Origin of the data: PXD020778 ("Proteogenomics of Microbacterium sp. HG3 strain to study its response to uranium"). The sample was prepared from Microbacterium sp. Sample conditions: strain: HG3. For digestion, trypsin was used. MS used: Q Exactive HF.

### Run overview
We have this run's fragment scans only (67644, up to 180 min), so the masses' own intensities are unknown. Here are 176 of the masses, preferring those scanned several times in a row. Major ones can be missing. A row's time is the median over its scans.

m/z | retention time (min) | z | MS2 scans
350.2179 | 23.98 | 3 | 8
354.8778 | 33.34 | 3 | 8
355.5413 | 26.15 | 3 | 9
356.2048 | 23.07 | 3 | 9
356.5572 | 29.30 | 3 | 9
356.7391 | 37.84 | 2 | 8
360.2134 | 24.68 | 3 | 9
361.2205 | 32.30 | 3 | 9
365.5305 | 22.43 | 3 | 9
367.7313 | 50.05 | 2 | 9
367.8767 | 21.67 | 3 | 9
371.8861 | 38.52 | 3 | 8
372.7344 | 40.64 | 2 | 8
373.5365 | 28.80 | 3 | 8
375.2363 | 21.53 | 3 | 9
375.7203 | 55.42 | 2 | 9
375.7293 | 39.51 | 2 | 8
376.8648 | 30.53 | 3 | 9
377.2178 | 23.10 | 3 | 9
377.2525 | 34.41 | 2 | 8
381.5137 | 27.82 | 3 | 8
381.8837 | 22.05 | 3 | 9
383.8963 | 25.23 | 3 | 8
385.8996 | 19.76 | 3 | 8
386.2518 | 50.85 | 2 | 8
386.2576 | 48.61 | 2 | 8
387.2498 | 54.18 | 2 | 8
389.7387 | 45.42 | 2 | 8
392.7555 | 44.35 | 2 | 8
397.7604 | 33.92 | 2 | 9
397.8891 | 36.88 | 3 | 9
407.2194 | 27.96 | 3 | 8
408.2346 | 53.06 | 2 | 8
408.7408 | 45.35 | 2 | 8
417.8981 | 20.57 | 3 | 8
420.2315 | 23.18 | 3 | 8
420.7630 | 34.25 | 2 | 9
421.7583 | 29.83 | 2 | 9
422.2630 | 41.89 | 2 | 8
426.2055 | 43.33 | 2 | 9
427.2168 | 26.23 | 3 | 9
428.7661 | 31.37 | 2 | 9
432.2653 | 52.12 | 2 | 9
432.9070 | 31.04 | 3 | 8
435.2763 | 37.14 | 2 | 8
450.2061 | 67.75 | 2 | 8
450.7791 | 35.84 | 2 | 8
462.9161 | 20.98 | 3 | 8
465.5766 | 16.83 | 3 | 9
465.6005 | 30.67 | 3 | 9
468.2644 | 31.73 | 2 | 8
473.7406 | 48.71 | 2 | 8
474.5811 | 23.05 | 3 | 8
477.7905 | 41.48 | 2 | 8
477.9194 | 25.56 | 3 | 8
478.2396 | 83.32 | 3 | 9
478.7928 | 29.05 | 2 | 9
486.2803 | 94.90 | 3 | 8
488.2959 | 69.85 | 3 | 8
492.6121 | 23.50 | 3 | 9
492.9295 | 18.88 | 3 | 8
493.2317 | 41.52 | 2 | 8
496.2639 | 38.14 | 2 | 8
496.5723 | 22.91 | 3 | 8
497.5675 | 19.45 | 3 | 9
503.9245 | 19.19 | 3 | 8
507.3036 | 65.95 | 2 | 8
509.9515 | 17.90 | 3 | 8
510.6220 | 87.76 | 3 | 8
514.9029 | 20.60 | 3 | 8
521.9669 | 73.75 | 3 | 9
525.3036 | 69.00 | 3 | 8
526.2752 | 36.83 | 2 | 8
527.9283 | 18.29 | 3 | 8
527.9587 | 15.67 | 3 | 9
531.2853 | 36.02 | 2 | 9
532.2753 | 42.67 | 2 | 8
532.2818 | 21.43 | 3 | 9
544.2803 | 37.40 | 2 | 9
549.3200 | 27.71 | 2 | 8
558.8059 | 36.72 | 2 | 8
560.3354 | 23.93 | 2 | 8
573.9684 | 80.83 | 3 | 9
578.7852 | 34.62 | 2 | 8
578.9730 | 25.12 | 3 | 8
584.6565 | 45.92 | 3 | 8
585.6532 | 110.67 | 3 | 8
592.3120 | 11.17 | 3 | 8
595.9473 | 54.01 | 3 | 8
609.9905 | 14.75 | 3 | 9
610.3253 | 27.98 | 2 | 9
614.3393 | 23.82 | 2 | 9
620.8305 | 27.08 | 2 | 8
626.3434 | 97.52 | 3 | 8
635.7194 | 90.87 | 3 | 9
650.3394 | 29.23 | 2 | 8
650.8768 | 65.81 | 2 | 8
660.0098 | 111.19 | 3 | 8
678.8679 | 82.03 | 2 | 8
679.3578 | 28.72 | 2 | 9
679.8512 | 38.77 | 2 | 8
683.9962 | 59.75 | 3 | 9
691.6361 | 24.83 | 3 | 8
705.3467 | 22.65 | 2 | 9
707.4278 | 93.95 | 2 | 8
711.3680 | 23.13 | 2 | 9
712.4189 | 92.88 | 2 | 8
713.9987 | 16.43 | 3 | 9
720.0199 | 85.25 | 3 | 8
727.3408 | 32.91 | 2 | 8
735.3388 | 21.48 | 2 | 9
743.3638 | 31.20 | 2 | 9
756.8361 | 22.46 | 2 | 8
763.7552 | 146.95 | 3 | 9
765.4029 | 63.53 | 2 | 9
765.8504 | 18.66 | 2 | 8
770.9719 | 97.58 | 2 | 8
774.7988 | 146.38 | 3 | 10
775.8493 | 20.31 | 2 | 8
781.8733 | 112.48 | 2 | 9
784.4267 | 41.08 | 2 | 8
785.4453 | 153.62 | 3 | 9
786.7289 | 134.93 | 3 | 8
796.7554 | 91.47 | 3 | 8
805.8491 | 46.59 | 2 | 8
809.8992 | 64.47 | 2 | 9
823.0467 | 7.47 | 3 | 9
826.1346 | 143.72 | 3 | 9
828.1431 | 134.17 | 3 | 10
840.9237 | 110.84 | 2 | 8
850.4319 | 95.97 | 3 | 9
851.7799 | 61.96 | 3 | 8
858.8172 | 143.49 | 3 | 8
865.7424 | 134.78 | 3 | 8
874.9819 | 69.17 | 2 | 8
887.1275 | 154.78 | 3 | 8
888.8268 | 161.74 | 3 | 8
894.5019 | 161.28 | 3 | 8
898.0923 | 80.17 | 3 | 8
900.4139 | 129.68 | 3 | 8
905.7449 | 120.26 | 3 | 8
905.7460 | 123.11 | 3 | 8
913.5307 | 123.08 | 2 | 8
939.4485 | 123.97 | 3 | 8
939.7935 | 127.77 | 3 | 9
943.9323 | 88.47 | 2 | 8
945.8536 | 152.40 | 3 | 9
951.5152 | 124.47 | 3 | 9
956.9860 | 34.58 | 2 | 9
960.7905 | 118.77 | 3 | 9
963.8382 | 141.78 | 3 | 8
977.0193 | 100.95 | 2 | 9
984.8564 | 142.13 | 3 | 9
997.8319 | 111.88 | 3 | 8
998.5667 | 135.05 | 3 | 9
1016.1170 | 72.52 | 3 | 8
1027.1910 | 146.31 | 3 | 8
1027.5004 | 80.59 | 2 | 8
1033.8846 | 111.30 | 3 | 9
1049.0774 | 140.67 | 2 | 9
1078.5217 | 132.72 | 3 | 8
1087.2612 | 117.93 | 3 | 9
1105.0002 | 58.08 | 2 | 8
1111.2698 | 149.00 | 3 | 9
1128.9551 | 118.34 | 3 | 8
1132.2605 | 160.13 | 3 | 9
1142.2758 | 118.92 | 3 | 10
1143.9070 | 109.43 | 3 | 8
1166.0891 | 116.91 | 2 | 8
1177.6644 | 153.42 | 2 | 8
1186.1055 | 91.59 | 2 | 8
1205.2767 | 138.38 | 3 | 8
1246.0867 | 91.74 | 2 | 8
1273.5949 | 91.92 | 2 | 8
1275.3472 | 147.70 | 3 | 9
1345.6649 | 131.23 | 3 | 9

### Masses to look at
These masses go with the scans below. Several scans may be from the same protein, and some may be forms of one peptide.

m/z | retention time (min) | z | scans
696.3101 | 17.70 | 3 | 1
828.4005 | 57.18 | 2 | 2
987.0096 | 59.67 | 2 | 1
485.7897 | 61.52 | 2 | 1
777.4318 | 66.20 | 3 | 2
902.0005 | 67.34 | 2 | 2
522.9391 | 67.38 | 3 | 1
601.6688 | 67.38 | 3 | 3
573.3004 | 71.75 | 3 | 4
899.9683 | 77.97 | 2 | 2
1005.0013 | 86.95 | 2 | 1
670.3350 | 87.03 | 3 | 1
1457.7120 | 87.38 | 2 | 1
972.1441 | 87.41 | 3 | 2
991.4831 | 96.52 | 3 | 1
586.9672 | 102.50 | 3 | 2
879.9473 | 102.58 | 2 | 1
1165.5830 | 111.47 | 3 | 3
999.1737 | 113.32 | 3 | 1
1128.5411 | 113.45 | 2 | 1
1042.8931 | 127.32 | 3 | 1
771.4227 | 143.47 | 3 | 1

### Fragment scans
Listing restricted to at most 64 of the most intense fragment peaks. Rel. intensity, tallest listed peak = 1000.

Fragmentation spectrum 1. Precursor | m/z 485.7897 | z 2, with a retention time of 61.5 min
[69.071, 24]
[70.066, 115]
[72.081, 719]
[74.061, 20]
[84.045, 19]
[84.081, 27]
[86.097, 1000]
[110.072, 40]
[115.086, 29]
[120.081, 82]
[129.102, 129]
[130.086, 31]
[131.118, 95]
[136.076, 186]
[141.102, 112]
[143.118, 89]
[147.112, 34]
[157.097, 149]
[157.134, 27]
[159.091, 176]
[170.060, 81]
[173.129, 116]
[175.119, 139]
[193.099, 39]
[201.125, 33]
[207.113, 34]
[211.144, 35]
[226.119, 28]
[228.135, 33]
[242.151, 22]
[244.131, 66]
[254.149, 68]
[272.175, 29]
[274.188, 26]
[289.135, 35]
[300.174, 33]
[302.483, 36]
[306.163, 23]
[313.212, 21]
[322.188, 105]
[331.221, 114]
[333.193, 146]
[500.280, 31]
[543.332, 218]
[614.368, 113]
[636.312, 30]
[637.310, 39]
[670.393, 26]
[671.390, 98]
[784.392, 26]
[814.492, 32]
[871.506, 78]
Proposed sequence: VGSLAPLWK (confident)
Fragment assignments: 147.11 is y1 | 333.19 is y2 | 543.33 is y4 | 614.37 is y5 | 814.49 is y7 | 871.51 is y8 | 157.10 is b2 | 244.13 is b3 | 130.09 is y1-NH3 | 226.12 is b3-H2O | 129.10 is a2 | 173.13 is SL-CO internal | 201.13 is SL internal | 211.14 is PL internal | 272.18 is LW-CO internal | 300.17 is LW internal | 70.07 is P immonium | 72.08 is V immonium | 84.08 is K-NH3 immonium | 86.10 is L/I immonium | 159.09 is W immonium

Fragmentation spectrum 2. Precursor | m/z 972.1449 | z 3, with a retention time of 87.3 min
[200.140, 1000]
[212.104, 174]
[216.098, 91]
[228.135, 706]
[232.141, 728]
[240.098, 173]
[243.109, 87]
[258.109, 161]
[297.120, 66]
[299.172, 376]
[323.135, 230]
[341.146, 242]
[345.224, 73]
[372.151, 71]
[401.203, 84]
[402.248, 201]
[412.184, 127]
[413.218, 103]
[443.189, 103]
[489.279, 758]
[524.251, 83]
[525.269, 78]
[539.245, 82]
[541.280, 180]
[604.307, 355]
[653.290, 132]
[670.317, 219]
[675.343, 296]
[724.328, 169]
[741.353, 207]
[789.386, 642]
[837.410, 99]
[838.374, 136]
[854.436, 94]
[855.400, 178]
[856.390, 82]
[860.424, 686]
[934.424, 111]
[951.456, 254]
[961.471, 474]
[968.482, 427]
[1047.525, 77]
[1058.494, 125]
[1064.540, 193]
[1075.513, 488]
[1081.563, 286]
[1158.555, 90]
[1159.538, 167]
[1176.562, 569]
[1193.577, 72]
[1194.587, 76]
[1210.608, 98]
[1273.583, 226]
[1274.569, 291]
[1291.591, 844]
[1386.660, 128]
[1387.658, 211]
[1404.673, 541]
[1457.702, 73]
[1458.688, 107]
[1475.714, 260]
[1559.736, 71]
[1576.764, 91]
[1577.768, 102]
Proposed sequence: NIANQEANLIEQTALDTNTANADSGIGR (confident)
Fragment assignments: 232.14 is y2 | 345.22 is y3 | 402.25 is y4 | 489.28 is y5 | 604.31 is y6 | 675.34 is y7 | 789.39 is y8 | 860.42 is y9 | 961.47 is y10 | 1075.51 is y11 | 1176.56 is y12 | 1291.59 is y13 | 1404.67 is y14 | 1475.71 is y15 | 1576.76 is y16 | 228.14 is b2 | 299.17 is b3 | 413.22 is b4 | 670.32 is b6 | 741.35 is b7 | 855.40 is b8 | 968.48 is b9 | 1081.56 is b10 | 1210.61 is b11 | 1058.49 is y11-NH3 | 1158.56 is y12-H2O | 1159.54 is y12-NH3 | 1273.58 is y13-H2O | 1274.57 is y13-NH3 | 1386.66 is y14-H2O | 1387.66 is y14-NH3 | 1457.70 is y15-H2O | 1458.69 is y15-NH3 | 1559.74 is y16-NH3 | 524.25 is b5-NH3 | 653.29 is b6-NH3 | 724.33 is b7-NH3 | 838.37 is b8-NH3 | 951.46 is b9-NH3 | 1064.54 is b10-NH3 | 1193.58 is b11-NH3 | 200.14 is a2 | 216.10 is TN internal | 240.10 is QE-H2O internal | 243.11 is NQ internal | 258.11 is QE internal | 372.15 is NQE internal | 401.20 is TALD internal | 443.19 is ANQE internal | 1194.59 is b11-NH3 iso1 | 1577.77 is y16 iso1

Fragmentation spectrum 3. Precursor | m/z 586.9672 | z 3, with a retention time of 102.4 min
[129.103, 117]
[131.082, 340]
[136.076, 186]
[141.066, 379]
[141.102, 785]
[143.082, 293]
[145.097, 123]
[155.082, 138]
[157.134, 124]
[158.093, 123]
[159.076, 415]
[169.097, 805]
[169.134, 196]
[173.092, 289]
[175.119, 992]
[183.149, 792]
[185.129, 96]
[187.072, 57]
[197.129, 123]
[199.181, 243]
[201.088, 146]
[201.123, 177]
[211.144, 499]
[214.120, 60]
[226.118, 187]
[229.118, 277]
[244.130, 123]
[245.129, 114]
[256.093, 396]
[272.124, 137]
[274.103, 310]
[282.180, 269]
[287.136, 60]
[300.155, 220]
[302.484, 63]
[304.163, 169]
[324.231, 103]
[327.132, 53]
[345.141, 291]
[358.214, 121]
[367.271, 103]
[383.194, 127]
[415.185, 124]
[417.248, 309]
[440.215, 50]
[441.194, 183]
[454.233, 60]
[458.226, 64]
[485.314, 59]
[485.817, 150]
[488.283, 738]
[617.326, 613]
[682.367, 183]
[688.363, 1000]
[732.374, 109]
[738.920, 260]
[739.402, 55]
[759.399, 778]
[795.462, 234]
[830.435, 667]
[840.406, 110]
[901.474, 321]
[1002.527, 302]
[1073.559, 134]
Proposed sequence: GTDAIDLATAAAAEAIER (confident)
Fragment assignments: 175.12 is y1 | 304.16 is y2 | 417.25 is y3 | 488.28 is y4 | 617.33 is y5 | 688.36 is y6 | 759.40 is y7 | 830.44 is y8 | 901.47 is y9 | 1002.53 is y10 | 1073.56 is y11 | 159.08 is b2 | 274.10 is b3 | 345.14 is b4 | 458.23 is b5 | 158.09 is y1-NH3 | 287.14 is y2-NH3 | 141.07 is b2-H2O | 256.09 is b3-H2O | 327.13 is b4-H2O | 440.22 is b5-H2O | 840.41 is b9-H2O | 131.08 is a2 | 143.08 is AA internal | 145.10 is AT-CO internal | 155.08 is AT-H2O internal | 157.13 is AI-CO internal | 173.09 is AT internal | 185.13 is AI internal | 187.07 is DA internal | 201.09 is AE internal | 201.12 is ID-CO internal | 214.12 is AAA internal | 226.12 is ATA-H2O internal | 229.12 is ID internal | 244.13 is ATA internal | 272.12 is AAE internal | 300.16 is DAI internal | 415.19 is DAID internal

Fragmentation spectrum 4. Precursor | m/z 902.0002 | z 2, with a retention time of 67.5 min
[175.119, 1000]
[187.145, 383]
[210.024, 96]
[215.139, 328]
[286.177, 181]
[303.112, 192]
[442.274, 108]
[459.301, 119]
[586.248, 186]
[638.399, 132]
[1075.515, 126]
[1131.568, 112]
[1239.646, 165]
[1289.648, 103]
Proposed sequence: TIAYVFADAGRPVPGLR (fairly confident)
Protein: Homoserine kinase (thrB, A0AAJ5V917, Microbacterium maritypicum)
Fragment assignments: 175.12 is y1 | 442.27 is y4 | 638.40 is y6 | 215.14 is b2 | 286.18 is b3 | 187.15 is a2

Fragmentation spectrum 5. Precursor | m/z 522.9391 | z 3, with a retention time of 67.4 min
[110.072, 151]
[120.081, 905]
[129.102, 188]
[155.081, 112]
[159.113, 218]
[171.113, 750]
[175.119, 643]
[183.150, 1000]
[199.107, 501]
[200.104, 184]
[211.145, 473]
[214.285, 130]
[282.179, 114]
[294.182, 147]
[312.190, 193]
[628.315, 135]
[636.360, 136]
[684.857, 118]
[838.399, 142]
Proposed sequence: TPLAQAFSDFASRR (fairly confident)
Fragment assignments: 175.12 is y1 | 636.36 is y5 | 628.32 is y11²⁺ | 684.86 is y12²⁺ | 199.11 is b2 | 312.19 is b3 | 294.18 is b3-H2O | 171.11 is a2 | 183.15 is PL-CO internal | 200.10 is AQ internal | 211.15 is PL internal | 120.08 is F immonium

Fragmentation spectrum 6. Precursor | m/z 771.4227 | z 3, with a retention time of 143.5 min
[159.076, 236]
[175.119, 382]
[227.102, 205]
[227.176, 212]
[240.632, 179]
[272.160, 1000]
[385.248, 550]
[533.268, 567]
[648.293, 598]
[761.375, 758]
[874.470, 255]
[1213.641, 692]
Proposed sequence: SALLIAALMQSPELLLDATADR (fairly confident)
Protein: Homoserine kinase (thrB, A0AAJ5V917, Microbacterium maritypicum)
Fragment assignments: 175.12 is y1 | 533.27 is y5 | 648.29 is y6 | 761.38 is y7 | 874.47 is y8 | 1213.64 is y11 | 159.08 is b2 | 272.16 is b3 | 385.25 is b4 | 227.10 is PE internal | 227.18 is LL internal

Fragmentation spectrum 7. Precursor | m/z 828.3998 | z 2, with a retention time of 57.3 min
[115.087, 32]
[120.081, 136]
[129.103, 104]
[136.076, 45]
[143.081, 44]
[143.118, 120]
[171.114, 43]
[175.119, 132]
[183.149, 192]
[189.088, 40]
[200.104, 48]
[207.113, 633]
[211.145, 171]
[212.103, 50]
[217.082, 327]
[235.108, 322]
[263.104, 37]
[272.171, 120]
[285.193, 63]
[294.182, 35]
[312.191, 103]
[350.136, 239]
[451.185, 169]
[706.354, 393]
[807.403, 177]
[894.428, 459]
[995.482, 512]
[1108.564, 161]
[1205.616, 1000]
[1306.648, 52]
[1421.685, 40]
Proposed sequence: SFDTPLTSTPSSYPR (confident)
Fragment assignments: 175.12 is y1 | 272.17 is y2 | 706.35 is y6 | 807.40 is y7 | 894.43 is y8 | 995.48 is y9 | 1108.56 is y10 | 1205.62 is y11 | 1421.69 is y13 | 235.11 is b2 | 350.14 is b3 | 451.19 is b4 | 207.11 is a2 | 183.15 is PL-CO internal | 189.09 is TS internal | 211.15 is PL internal | 217.08 is DT internal | 263.10 is FD internal | 294.18 is TPL-H2O internal | 312.19 is TPL internal | 120.08 is F immonium | 136.08 is Y immonium

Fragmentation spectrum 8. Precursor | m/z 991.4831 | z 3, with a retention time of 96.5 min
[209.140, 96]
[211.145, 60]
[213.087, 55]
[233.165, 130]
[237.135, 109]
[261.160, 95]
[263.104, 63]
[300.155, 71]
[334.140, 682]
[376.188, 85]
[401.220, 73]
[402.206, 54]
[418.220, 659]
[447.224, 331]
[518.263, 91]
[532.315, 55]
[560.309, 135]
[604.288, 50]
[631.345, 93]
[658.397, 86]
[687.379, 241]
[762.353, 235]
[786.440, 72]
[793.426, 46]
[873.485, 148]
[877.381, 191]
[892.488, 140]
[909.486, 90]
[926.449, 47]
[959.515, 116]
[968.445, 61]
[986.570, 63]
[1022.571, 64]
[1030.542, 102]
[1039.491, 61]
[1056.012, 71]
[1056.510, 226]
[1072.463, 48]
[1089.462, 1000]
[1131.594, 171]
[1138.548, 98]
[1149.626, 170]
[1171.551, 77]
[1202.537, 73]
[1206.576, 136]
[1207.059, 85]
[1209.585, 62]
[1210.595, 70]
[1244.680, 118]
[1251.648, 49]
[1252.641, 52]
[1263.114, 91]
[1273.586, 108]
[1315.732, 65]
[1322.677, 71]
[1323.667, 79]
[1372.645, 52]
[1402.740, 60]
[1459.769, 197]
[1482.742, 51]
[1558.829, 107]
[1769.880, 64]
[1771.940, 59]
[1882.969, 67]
Proposed sequence: no confident match
Seems to contain ions of: ADFILANDPDADRLAVAIPDDSAADGWR (3+), giving 334.14 is b3 | 418.22 is y3 | 447.22 is b4 | 560.31 is b5 | 604.29 is y5 | 631.35 is b6 | 762.35 is y7 | 877.38 is y8 | 1089.46 is y10 | 1202.54 is y11 | 1273.59 is y12 | 1372.65 is y13

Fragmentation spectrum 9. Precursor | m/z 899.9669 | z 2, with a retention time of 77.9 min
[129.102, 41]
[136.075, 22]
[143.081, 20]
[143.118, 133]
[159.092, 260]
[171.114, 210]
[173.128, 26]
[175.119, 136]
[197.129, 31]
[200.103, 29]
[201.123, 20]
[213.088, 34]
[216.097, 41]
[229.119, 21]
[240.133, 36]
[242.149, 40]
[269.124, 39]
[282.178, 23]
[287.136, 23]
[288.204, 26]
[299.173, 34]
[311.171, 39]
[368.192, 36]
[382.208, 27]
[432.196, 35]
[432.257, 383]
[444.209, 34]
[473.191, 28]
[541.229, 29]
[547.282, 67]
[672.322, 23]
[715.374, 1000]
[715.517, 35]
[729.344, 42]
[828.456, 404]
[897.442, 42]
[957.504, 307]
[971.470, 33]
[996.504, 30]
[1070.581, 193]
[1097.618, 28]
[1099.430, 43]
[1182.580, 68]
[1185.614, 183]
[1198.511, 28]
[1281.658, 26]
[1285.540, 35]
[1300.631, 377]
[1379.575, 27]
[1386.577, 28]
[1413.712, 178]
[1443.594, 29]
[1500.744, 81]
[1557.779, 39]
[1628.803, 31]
Proposed sequence: VAAGSLDDLELPADGSLR (confident)
Fragment assignments: 175.12 is y1 | 288.20 is y2 | 432.26 is y4 | 547.28 is y5 | 715.37 is y7 | 828.46 is y8 | 957.50 is y9 | 1070.58 is y10 | 1185.61 is y11 | 1300.63 is y12 | 1413.71 is y13 | 1500.74 is y14 | 1557.78 is y15 | 1628.80 is y16 | 171.11 is b2 | 242.15 is b3 | 299.17 is b4 | 729.34 is b8 | 971.47 is b10 | 368.19 is b5-H2O | 143.12 is a2 | 143.08 is AA internal | 173.13 is SL-CO internal | 200.10 is AAG internal | 201.12 is SL internal | 216.10 is AGS internal | 229.12 is LD internal | 287.14 is AAGS internal | 473.19 is DDLE internal

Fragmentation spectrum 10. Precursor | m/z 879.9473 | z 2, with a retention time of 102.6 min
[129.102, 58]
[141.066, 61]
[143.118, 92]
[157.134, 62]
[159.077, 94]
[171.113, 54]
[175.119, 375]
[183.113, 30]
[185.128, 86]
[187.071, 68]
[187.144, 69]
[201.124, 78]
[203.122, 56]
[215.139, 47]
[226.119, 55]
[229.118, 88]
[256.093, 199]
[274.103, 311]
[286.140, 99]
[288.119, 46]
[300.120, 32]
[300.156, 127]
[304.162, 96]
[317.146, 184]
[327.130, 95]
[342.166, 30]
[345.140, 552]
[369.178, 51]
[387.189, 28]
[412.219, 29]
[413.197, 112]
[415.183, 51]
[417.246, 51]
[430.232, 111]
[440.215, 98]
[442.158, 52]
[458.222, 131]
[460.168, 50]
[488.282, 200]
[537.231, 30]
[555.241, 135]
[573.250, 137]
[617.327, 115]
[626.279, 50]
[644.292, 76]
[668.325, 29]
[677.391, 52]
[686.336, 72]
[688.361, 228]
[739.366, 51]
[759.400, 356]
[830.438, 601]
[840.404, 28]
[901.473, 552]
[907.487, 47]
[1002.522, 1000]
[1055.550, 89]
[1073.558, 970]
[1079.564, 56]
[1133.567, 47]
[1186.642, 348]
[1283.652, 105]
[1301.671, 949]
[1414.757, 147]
The same neutral mass as scan 3, at another charge and at about the same time. Shared peaks include that scan's y4, y5, y6, y7, y8, y9, y10 and y11.
Proposed sequence: GTDAIDLATAAAAEAIER (confident)
Fragment assignments: 175.12 is y1 | 304.16 is y2 | 417.25 is y3 | 488.28 is y4 | 617.33 is y5 | 688.36 is y6 | 759.40 is y7 | 830.44 is y8 | 901.47 is y9 | 1002.52 is y10 | 1073.56 is y11 | 1186.64 is y12 | 1301.67 is y13 | 1414.76 is y14 | 159.08 is b2 | 274.10 is b3 | 345.14 is b4 | 458.22 is b5 | 573.25 is b6 | 686.34 is b7 | 1055.55 is y11-H2O | 1283.65 is y13-H2O | 141.07 is b2-H2O | 256.09 is b3-H2O | 327.13 is b4-H2O | 440.22 is b5-H2O | 555.24 is b6-H2O | 668.33 is b7-H2O | 739.37 is b8-H2O | 840.40 is b9-H2O | 317.15 is a4 | 430.23 is a5 | 157.13 is AI-CO internal | 185.13 is AI internal | 187.07 is DA internal | 201.12 is ID-CO internal | 229.12 is ID internal | 288.12 is TDA internal | 300.16 is DAI internal | 415.18 is DAID internal

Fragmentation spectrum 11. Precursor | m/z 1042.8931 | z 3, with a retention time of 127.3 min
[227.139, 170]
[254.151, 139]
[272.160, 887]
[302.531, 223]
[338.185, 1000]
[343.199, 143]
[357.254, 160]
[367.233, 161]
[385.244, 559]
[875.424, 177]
Proposed sequence: SALLIAALMQSPELLLDATADRLHQDYR isolated at M+2 (tentative)
Protein: Homoserine kinase (thrB, A0AAJ5V917, Microbacterium maritypicum), if the peptide is right
Fragment assignments: 338.19 is y2 | 272.16 is b3 | 385.24 is b4 | 254.15 is b3-H2O | 367.23 is b4-H2O

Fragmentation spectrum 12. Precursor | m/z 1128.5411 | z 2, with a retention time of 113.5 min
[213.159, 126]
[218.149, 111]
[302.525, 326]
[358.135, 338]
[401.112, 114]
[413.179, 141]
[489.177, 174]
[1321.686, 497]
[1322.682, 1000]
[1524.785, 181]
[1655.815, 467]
Proposed sequence: AGNDMIMTTPGFFEGALDAVAK (tentative)
Fragment assignments: 218.15 is y2 | 1321.69 is y13 | 358.14 is b4 | 489.18 is b5

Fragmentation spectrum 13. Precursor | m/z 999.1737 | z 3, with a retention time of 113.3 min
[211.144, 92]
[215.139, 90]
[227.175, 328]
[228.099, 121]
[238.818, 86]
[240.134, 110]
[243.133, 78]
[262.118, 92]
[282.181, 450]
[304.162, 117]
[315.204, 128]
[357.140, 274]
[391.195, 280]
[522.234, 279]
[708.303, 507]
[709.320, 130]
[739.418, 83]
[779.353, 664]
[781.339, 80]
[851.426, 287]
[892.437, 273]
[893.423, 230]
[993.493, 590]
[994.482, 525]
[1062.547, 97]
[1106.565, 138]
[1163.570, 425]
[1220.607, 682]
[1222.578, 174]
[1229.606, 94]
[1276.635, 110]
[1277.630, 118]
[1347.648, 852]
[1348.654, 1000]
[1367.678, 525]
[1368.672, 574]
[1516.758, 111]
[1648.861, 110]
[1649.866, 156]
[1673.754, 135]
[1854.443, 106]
Proposed sequence: LATELEGHPDNVAPALFGGLTIAWMSER (confident)
Protein: Homoserine kinase (thrB, A0AAJ5V917, Microbacterium maritypicum)
Fragment assignments: 304.16 is y2 | 391.20 is y3 | 522.23 is y4 | 708.30 is y5 | 779.35 is y6 | 892.44 is y7 | 993.49 is y8 | 1106.57 is y9 | 1220.61 is y11 | 1367.68 is y12 | 1648.86 is y15 | 851.43 is b8 | 1276.64 is b12 | 1347.65 is b13 | 215.14 is LT internal | 240.13 is APA internal | 243.13 is EL internal | 262.12 is FGG internal | 282.18 is PAL internal | 1277.63 is b12 iso1 | 1348.65 is b13 iso1 | 1368.67 is y12 iso1 | 1649.87 is y15 iso1

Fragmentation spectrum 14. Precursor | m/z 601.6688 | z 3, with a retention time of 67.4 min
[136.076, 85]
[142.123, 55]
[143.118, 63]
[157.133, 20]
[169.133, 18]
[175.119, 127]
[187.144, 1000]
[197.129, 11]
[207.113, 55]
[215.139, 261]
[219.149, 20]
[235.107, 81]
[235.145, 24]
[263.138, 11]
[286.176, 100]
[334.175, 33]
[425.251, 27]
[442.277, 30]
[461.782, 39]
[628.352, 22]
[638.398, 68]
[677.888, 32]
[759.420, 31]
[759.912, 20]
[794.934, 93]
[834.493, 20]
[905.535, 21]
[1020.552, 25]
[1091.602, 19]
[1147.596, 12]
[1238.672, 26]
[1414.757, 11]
The same neutral mass as scan 4, in a different charge state and at about the same time. Recurring here: that scan's b2, b3, y1, y4 and y6.
Proposed sequence: TIAYVFADAGRPVPGLR (confident)
Protein: Homoserine kinase (thrB, A0AAJ5V917, Microbacterium maritypicum)
Fragment assignments: 175.12 is y1 | 442.28 is y4 | 638.40 is y6 | 461.78 is y9²⁺ | 628.35 is y12²⁺ | 677.89 is y13²⁺ | 759.42 is y14²⁺ | 794.93 is y15²⁺ | 215.14 is b2 | 286.18 is b3 | 425.25 is y4-NH3 | 834.49 is y8-NH3 | 905.54 is y9-NH3 | 1020.55 is y10-NH3 | 1091.60 is y11-NH3 | 1238.67 is y12-NH3 | 197.13 is b2-H2O | 1147.60 is b11-H2O | 187.14 is a2 | 207.11 is AY-CO internal | 235.11 is AY internal | 235.15 is YV-CO internal | 263.14 is YV internal | 334.18 is AYV internal | 136.08 is Y immonium

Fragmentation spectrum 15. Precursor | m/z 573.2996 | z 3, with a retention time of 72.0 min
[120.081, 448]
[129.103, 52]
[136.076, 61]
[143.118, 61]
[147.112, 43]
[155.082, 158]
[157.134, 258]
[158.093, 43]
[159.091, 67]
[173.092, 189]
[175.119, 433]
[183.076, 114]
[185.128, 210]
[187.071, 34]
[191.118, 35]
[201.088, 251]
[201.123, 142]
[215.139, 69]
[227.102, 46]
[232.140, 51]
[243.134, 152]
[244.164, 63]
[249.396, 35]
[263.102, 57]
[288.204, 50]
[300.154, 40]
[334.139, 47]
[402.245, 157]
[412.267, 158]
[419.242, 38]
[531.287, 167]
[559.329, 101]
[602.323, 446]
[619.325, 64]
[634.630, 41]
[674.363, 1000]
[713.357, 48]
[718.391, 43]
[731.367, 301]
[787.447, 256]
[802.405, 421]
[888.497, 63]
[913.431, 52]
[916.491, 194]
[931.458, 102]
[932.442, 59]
Proposed sequence: RLAAFDLEAEAENLR (confident)
Fragment assignments: 175.12 is y1 | 288.20 is y2 | 402.25 is y3 | 531.29 is y4 | 602.32 is y5 | 731.37 is y6 | 802.41 is y7 | 931.46 is y8 | 412.27 is b4 | 559.33 is b5 | 674.36 is b6 | 787.45 is b7 | 916.49 is b8 | 158.09 is y1-NH3 | 713.36 is y6-H2O | 913.43 is y8-H2O | 888.50 is a8 | 157.13 is LA-CO internal | 173.09 is EA-CO internal | 183.08 is EA-H2O internal | 185.13 is LA internal | 201.09 is EA internal | 215.14 is LE-CO internal | 243.13 is LE internal | 263.10 is FD internal | 334.14 is AFD internal | 120.08 is F immonium

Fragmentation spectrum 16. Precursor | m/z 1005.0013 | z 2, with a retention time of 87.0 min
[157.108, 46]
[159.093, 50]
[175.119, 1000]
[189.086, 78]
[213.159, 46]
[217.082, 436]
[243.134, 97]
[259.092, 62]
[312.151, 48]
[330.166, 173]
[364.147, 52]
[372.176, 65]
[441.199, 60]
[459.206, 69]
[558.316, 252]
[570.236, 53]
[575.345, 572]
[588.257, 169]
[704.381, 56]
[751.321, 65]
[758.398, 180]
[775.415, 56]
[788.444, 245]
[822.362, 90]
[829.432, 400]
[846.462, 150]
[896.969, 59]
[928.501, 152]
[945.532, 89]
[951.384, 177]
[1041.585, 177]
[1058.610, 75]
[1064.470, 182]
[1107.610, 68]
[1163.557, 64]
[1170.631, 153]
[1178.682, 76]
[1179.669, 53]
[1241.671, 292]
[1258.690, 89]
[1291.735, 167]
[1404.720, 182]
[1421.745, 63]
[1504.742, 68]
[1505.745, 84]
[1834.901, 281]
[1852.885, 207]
Proposed sequence: SEIEEYAELVAAEPFRR (confident)
Fragment assignments: 175.12 is y1 | 575.35 is y4 | 704.38 is y5 | 775.42 is y6 | 846.46 is y7 | 945.53 is y8 | 1058.61 is y9 | 1258.69 is y11 | 1421.75 is y12 | 896.97 is y15²⁺ | 217.08 is b2 | 330.17 is b3 | 459.21 is b4 | 588.26 is b5 | 751.32 is b6 | 822.36 is b7 | 951.38 is b8 | 1064.47 is b9 | 1163.56 is b10 | 1834.90 is b16 | 157.11 is y1-H2O | 558.32 is y4-NH3 | 758.40 is y6-NH3 | 829.43 is y7-NH3 | 928.50 is y8-NH3 | 1041.59 is y9-NH3 | 1170.63 is y10-NH3 | 1241.67 is y11-NH3 | 1404.72 is y12-NH3 | 312.15 is b3-H2O | 441.20 is b4-H2O | 570.24 is b5-H2O | 189.09 is a2 | 213.16 is LV internal | 243.13 is EI internal | 259.09 is EE internal | 372.18 is EIE internal

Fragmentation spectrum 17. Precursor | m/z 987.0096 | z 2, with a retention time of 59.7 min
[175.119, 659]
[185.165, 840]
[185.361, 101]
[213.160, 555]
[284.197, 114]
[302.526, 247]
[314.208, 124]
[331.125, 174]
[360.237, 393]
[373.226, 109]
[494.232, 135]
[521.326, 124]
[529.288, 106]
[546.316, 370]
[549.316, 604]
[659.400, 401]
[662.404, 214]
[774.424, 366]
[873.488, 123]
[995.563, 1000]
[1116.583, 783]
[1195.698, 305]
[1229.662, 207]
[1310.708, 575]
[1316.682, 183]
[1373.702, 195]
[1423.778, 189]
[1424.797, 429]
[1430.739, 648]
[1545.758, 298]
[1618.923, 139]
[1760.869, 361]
Proposed sequence: VITNDGGSIENVDIWGKR (confident)
Fragment assignments: 175.12 is y1 | 360.24 is y3 | 546.32 is y4 | 659.40 is y5 | 774.42 is y6 | 873.49 is y7 | 1116.58 is y9 | 1229.66 is y10 | 1316.68 is y11 | 1373.70 is y12 | 1430.74 is y13 | 1545.76 is y14 | 1760.87 is y16 | 213.16 is b2 | 314.21 is b3 | 529.29 is y4-NH3 | 185.17 is a2 | 331.13 is TND internal
Likely co-fragmented peptide: VAIAGHIDTVPINANLPTR (2+), giving 284.20 is b3 | 549.32 is b6 | 995.56 is y9 | 1310.71 is y12

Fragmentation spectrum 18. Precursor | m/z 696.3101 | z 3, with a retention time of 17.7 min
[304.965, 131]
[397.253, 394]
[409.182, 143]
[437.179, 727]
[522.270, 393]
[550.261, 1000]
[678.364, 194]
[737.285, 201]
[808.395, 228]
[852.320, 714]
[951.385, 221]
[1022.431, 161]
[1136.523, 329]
Proposed sequence: VRGGTSSYAEGAVDADESC(+57.02)R (fairly confident)
Fragment assignments: 737.29 is y6 | 852.32 is y7 | 951.39 is y8 | 1022.43 is y9 | 808.40 is b8 | 1136.52 is b12

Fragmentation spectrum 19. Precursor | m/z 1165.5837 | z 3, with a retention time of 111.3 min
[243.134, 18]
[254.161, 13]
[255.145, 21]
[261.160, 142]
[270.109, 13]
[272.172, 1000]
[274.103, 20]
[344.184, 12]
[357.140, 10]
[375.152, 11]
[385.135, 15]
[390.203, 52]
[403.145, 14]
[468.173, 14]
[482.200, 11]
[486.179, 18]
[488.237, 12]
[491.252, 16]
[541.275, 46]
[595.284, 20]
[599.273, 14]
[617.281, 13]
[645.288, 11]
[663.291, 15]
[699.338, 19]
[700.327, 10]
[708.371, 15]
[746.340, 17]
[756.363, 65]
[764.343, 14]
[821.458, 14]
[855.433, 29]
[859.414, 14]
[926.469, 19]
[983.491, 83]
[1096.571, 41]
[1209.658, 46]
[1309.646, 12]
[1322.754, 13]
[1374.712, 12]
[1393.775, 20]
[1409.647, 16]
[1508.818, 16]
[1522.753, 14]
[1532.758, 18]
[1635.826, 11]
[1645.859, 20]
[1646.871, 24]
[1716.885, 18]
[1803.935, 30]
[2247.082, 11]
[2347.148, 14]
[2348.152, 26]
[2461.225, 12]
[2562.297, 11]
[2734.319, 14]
Proposed sequence: FLETGDTLTDDDLAAISAHDAILLGAVGGTPGDPR (confident)
Fragment assignments: 272.17 is y2 | 541.28 is y5 | 699.34 is y7 | 756.36 is y8 | 855.43 is y9 | 926.47 is y10 | 983.49 is y11 | 1096.57 is y12 | 1209.66 is y13 | 1322.75 is y14 | 1393.78 is y15 | 1508.82 is y16 | 1645.86 is y17 | 1716.89 is y18 | 1803.94 is y19 | 1309.65 is y27²⁺ | 261.16 is b2 | 390.20 is b3 | 491.25 is b4 | 663.29 is b6 | 764.34 is b7 | 254.16 is y2-H2O | 255.15 is y2-NH3 | 645.29 is b6-H2O | 746.34 is b7-H2O | 859.41 is b8-H2O | 243.13 is LE internal | 270.11 is PGD internal | 274.10 is TGD internal | 344.18 is LET internal | 375.15 is TGDT internal | 403.15 is ETGD internal | 1646.87 is y17 iso1

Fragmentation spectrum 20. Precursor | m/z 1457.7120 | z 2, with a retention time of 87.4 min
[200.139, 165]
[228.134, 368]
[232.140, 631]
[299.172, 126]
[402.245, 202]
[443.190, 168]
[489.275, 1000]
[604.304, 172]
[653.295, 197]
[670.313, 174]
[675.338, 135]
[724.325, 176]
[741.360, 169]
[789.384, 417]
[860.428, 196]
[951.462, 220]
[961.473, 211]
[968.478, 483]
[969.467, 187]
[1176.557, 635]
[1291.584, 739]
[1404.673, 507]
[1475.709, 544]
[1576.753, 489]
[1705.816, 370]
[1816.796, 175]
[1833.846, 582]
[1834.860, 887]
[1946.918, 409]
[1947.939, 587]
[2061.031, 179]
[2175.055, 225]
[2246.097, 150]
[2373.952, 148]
The same neutral mass as scan 2, in a different charge state and at about the same time. Recurring here: that scan's y8, y9, y10, y12, y13, y14, y15 and y16.
Proposed sequence: NIANQEANLIEQTALDTNTANADSGIGR (confident)
Fragment assignments: 232.14 is y2 | 402.25 is y4 | 489.28 is y5 | 604.30 is y6 | 675.34 is y7 | 789.38 is y8 | 860.43 is y9 | 961.47 is y10 | 1176.56 is y12 | 1291.58 is y13 | 1404.67 is y14 | 1475.71 is y15 | 1576.75 is y16 | 1833.85 is y18 | 1946.92 is y19 | 228.13 is b2 | 299.17 is b3 | 670.31 is b6 | 741.36 is b7 | 968.48 is b9 | 653.30 is b6-NH3 | 724.33 is b7-NH3 | 951.46 is b9-NH3 | 200.14 is a2 | 443.19 is ANQE internal | 1834.86 is y18 iso1

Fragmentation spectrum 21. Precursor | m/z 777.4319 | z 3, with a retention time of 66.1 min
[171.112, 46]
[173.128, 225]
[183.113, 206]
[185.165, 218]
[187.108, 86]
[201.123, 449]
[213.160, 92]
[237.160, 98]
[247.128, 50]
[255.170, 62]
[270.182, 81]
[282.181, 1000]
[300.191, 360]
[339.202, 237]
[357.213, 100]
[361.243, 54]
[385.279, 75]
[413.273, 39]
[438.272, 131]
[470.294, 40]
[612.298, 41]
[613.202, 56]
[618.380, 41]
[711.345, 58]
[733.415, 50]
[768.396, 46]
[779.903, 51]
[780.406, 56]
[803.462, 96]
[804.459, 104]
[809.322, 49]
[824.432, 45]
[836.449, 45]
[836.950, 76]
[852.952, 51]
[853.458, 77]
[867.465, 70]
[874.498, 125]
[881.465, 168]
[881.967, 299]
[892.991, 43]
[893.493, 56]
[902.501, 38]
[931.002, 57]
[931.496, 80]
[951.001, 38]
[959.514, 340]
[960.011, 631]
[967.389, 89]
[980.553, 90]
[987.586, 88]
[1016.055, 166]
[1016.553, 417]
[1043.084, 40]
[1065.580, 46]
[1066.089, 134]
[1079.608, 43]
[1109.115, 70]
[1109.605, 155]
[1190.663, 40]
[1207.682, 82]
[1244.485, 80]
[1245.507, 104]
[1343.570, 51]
Proposed sequence: ISVIGVGPERDQVIVRHDLLD (confident)
Fragment assignments: 247.13 is y2 | 612.30 is y5 | 768.40 is y6 | 867.47 is y7 | 980.55 is y8 | 1079.61 is y9 | 1207.68 is y10 | 852.95 is y14²⁺ | 881.47 is y15²⁺ | 931.00 is y16²⁺ | 959.51 is y17²⁺ | 1016.06 is y18²⁺ | 1065.58 is y19²⁺ | 1109.12 is y20²⁺ | 201.12 is b2 | 300.19 is b3 | 413.27 is b4 | 470.29 is b5 | 1190.66 is y10-NH3 | 951.00 is y17-NH3²⁺ | 183.11 is b2-H2O | 282.18 is b3-H2O | 173.13 is a2 | 385.28 is a4 | 171.11 is IG internal | 185.17 is VI-CO internal | 187.11 is SV internal | 213.16 is VI internal | 270.18 is VIG internal | 357.21 is SVIG internal | 853.46 is y14²⁺ iso1 | 881.97 is y15²⁺ iso1 | 931.50 is y16²⁺ iso1 | 960.01 is y17²⁺ iso1
Likely co-fragmented peptide: AHEC(+57.02)DPVSAYGGVIAANGTVTLK (3+), giving 361.24 is y3 | 613.20 is b5 | 618.38 is y6 | 803.46 is y8 | 809.32 is b7 | 874.50 is y9 | 967.39 is b9 | 987.59 is y10 | 1343.57 is b13

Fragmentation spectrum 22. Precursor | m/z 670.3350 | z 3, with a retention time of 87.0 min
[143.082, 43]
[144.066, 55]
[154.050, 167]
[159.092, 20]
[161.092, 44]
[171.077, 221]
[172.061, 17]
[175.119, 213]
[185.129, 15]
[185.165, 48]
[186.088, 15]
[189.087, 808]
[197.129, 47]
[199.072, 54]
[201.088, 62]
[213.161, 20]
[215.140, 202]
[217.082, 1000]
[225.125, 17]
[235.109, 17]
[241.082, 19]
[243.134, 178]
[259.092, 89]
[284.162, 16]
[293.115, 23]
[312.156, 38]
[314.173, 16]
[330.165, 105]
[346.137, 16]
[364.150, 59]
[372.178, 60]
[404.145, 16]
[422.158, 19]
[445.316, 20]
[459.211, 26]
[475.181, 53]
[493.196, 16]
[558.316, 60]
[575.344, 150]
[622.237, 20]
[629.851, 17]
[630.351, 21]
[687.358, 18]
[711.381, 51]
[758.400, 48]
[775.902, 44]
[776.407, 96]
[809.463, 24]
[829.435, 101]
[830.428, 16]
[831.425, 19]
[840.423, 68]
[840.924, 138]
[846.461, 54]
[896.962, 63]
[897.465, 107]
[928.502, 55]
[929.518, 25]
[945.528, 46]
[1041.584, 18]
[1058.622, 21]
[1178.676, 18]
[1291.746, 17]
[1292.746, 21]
Same neutral mass as scan 16, in a different charge state and at about the same time. The peaks in common include that scan's b3, b4, y1, y4, y7, y8, y9 and y15²⁺.
Proposed sequence: SEIEEYAELVAAEPFRR (confident)
Fragment assignments: 175.12 is y1 | 575.34 is y4 | 846.46 is y7 | 945.53 is y8 | 1058.62 is y9 | 629.85 is y11²⁺ | 711.38 is y12²⁺ | 775.90 is y13²⁺ | 840.42 is y14²⁺ | 896.96 is y15²⁺ | 217.08 is b2 | 330.17 is b3 | 459.21 is b4 | 558.32 is y4-NH3 | 687.36 is y5-NH3 | 758.40 is y6-NH3 | 829.44 is y7-NH3 | 928.50 is y8-NH3 | 1041.58 is y9-NH3 | 831.43 is y14-H2O²⁺ | 199.07 is b2-H2O | 312.16 is b3-H2O | 189.09 is a2 | 143.08 is AA internal | 185.17 is LV-CO internal | 201.09 is AE internal | 213.16 is LV internal | 215.14 is EI-CO internal | 225.13 is EI-H2O internal | 235.11 is YA internal | 241.08 is EE-H2O internal | 243.13 is EI internal | 259.09 is EE internal | 293.12 is EY internal | 314.17 is AEL internal | 364.15 is EYA internal | 372.18 is EIE internal | 404.15 is EEY-H2O internal | 422.16 is EEY internal | 493.20 is EEYA internal | 630.35 is y11²⁺ iso1 | 897.47 is y15²⁺ iso1

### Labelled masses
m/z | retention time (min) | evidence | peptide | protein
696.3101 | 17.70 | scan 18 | VRGGTSSYAEGAVDADESC(+57.02)R | -
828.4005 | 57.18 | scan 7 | SFDTPLTSTPSSYPR | -
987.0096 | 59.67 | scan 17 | VITNDGGSIENVDIWGKR | -
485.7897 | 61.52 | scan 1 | VGSLAPLWK | -
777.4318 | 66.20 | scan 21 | ISVIGVGPERDQVIVRHDLLD | -
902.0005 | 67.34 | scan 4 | TIAYVFADAGRPVPGLR | thrB
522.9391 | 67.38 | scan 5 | TPLAQAFSDFASRR | -
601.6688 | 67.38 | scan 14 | TIAYVFADAGRPVPGLR | thrB
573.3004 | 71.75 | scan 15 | RLAAFDLEAEAENLR | -
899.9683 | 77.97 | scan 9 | VAAGSLDDLELPADGSLR | -
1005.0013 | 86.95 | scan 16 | SEIEEYAELVAAEPFRR | -
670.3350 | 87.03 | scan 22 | SEIEEYAELVAAEPFRR | -
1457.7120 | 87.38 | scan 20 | NIANQEANLIEQTALDTNTANADSGIGR | -
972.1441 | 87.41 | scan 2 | NIANQEANLIEQTALDTNTANADSGIGR | -
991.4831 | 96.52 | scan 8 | unlabelled | -
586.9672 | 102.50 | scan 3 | GTDAIDLATAAAAEAIER | -
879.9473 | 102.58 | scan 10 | GTDAIDLATAAAAEAIER | -
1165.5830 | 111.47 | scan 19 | FLETGDTLTDDDLAAISAHDAILLGAVGGTPGDPR | -
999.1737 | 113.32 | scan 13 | LATELEGHPDNVAPALFGGLTIAWMSER | thrB
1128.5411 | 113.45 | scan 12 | AGNDMIMTTPGFFEGALDAVAK (uncertain) | -
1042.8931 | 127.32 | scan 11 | SALLIAALMQSPELLLDATADRLHQDYR isolated at M+2 (uncertain) | thrB, if the peptide is right
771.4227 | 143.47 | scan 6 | SALLIAALMQSPELLLDATADR | thrB

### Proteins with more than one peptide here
- Scans 4, 6, 13 and 14: 3 peptides of Homoserine kinase (thrB, A0AAJ5V917, Microbacterium maritypicum). These scans cover residues 79-95, 140-167 and 216-237 of its 320 residues. Scan 11 may belong here too.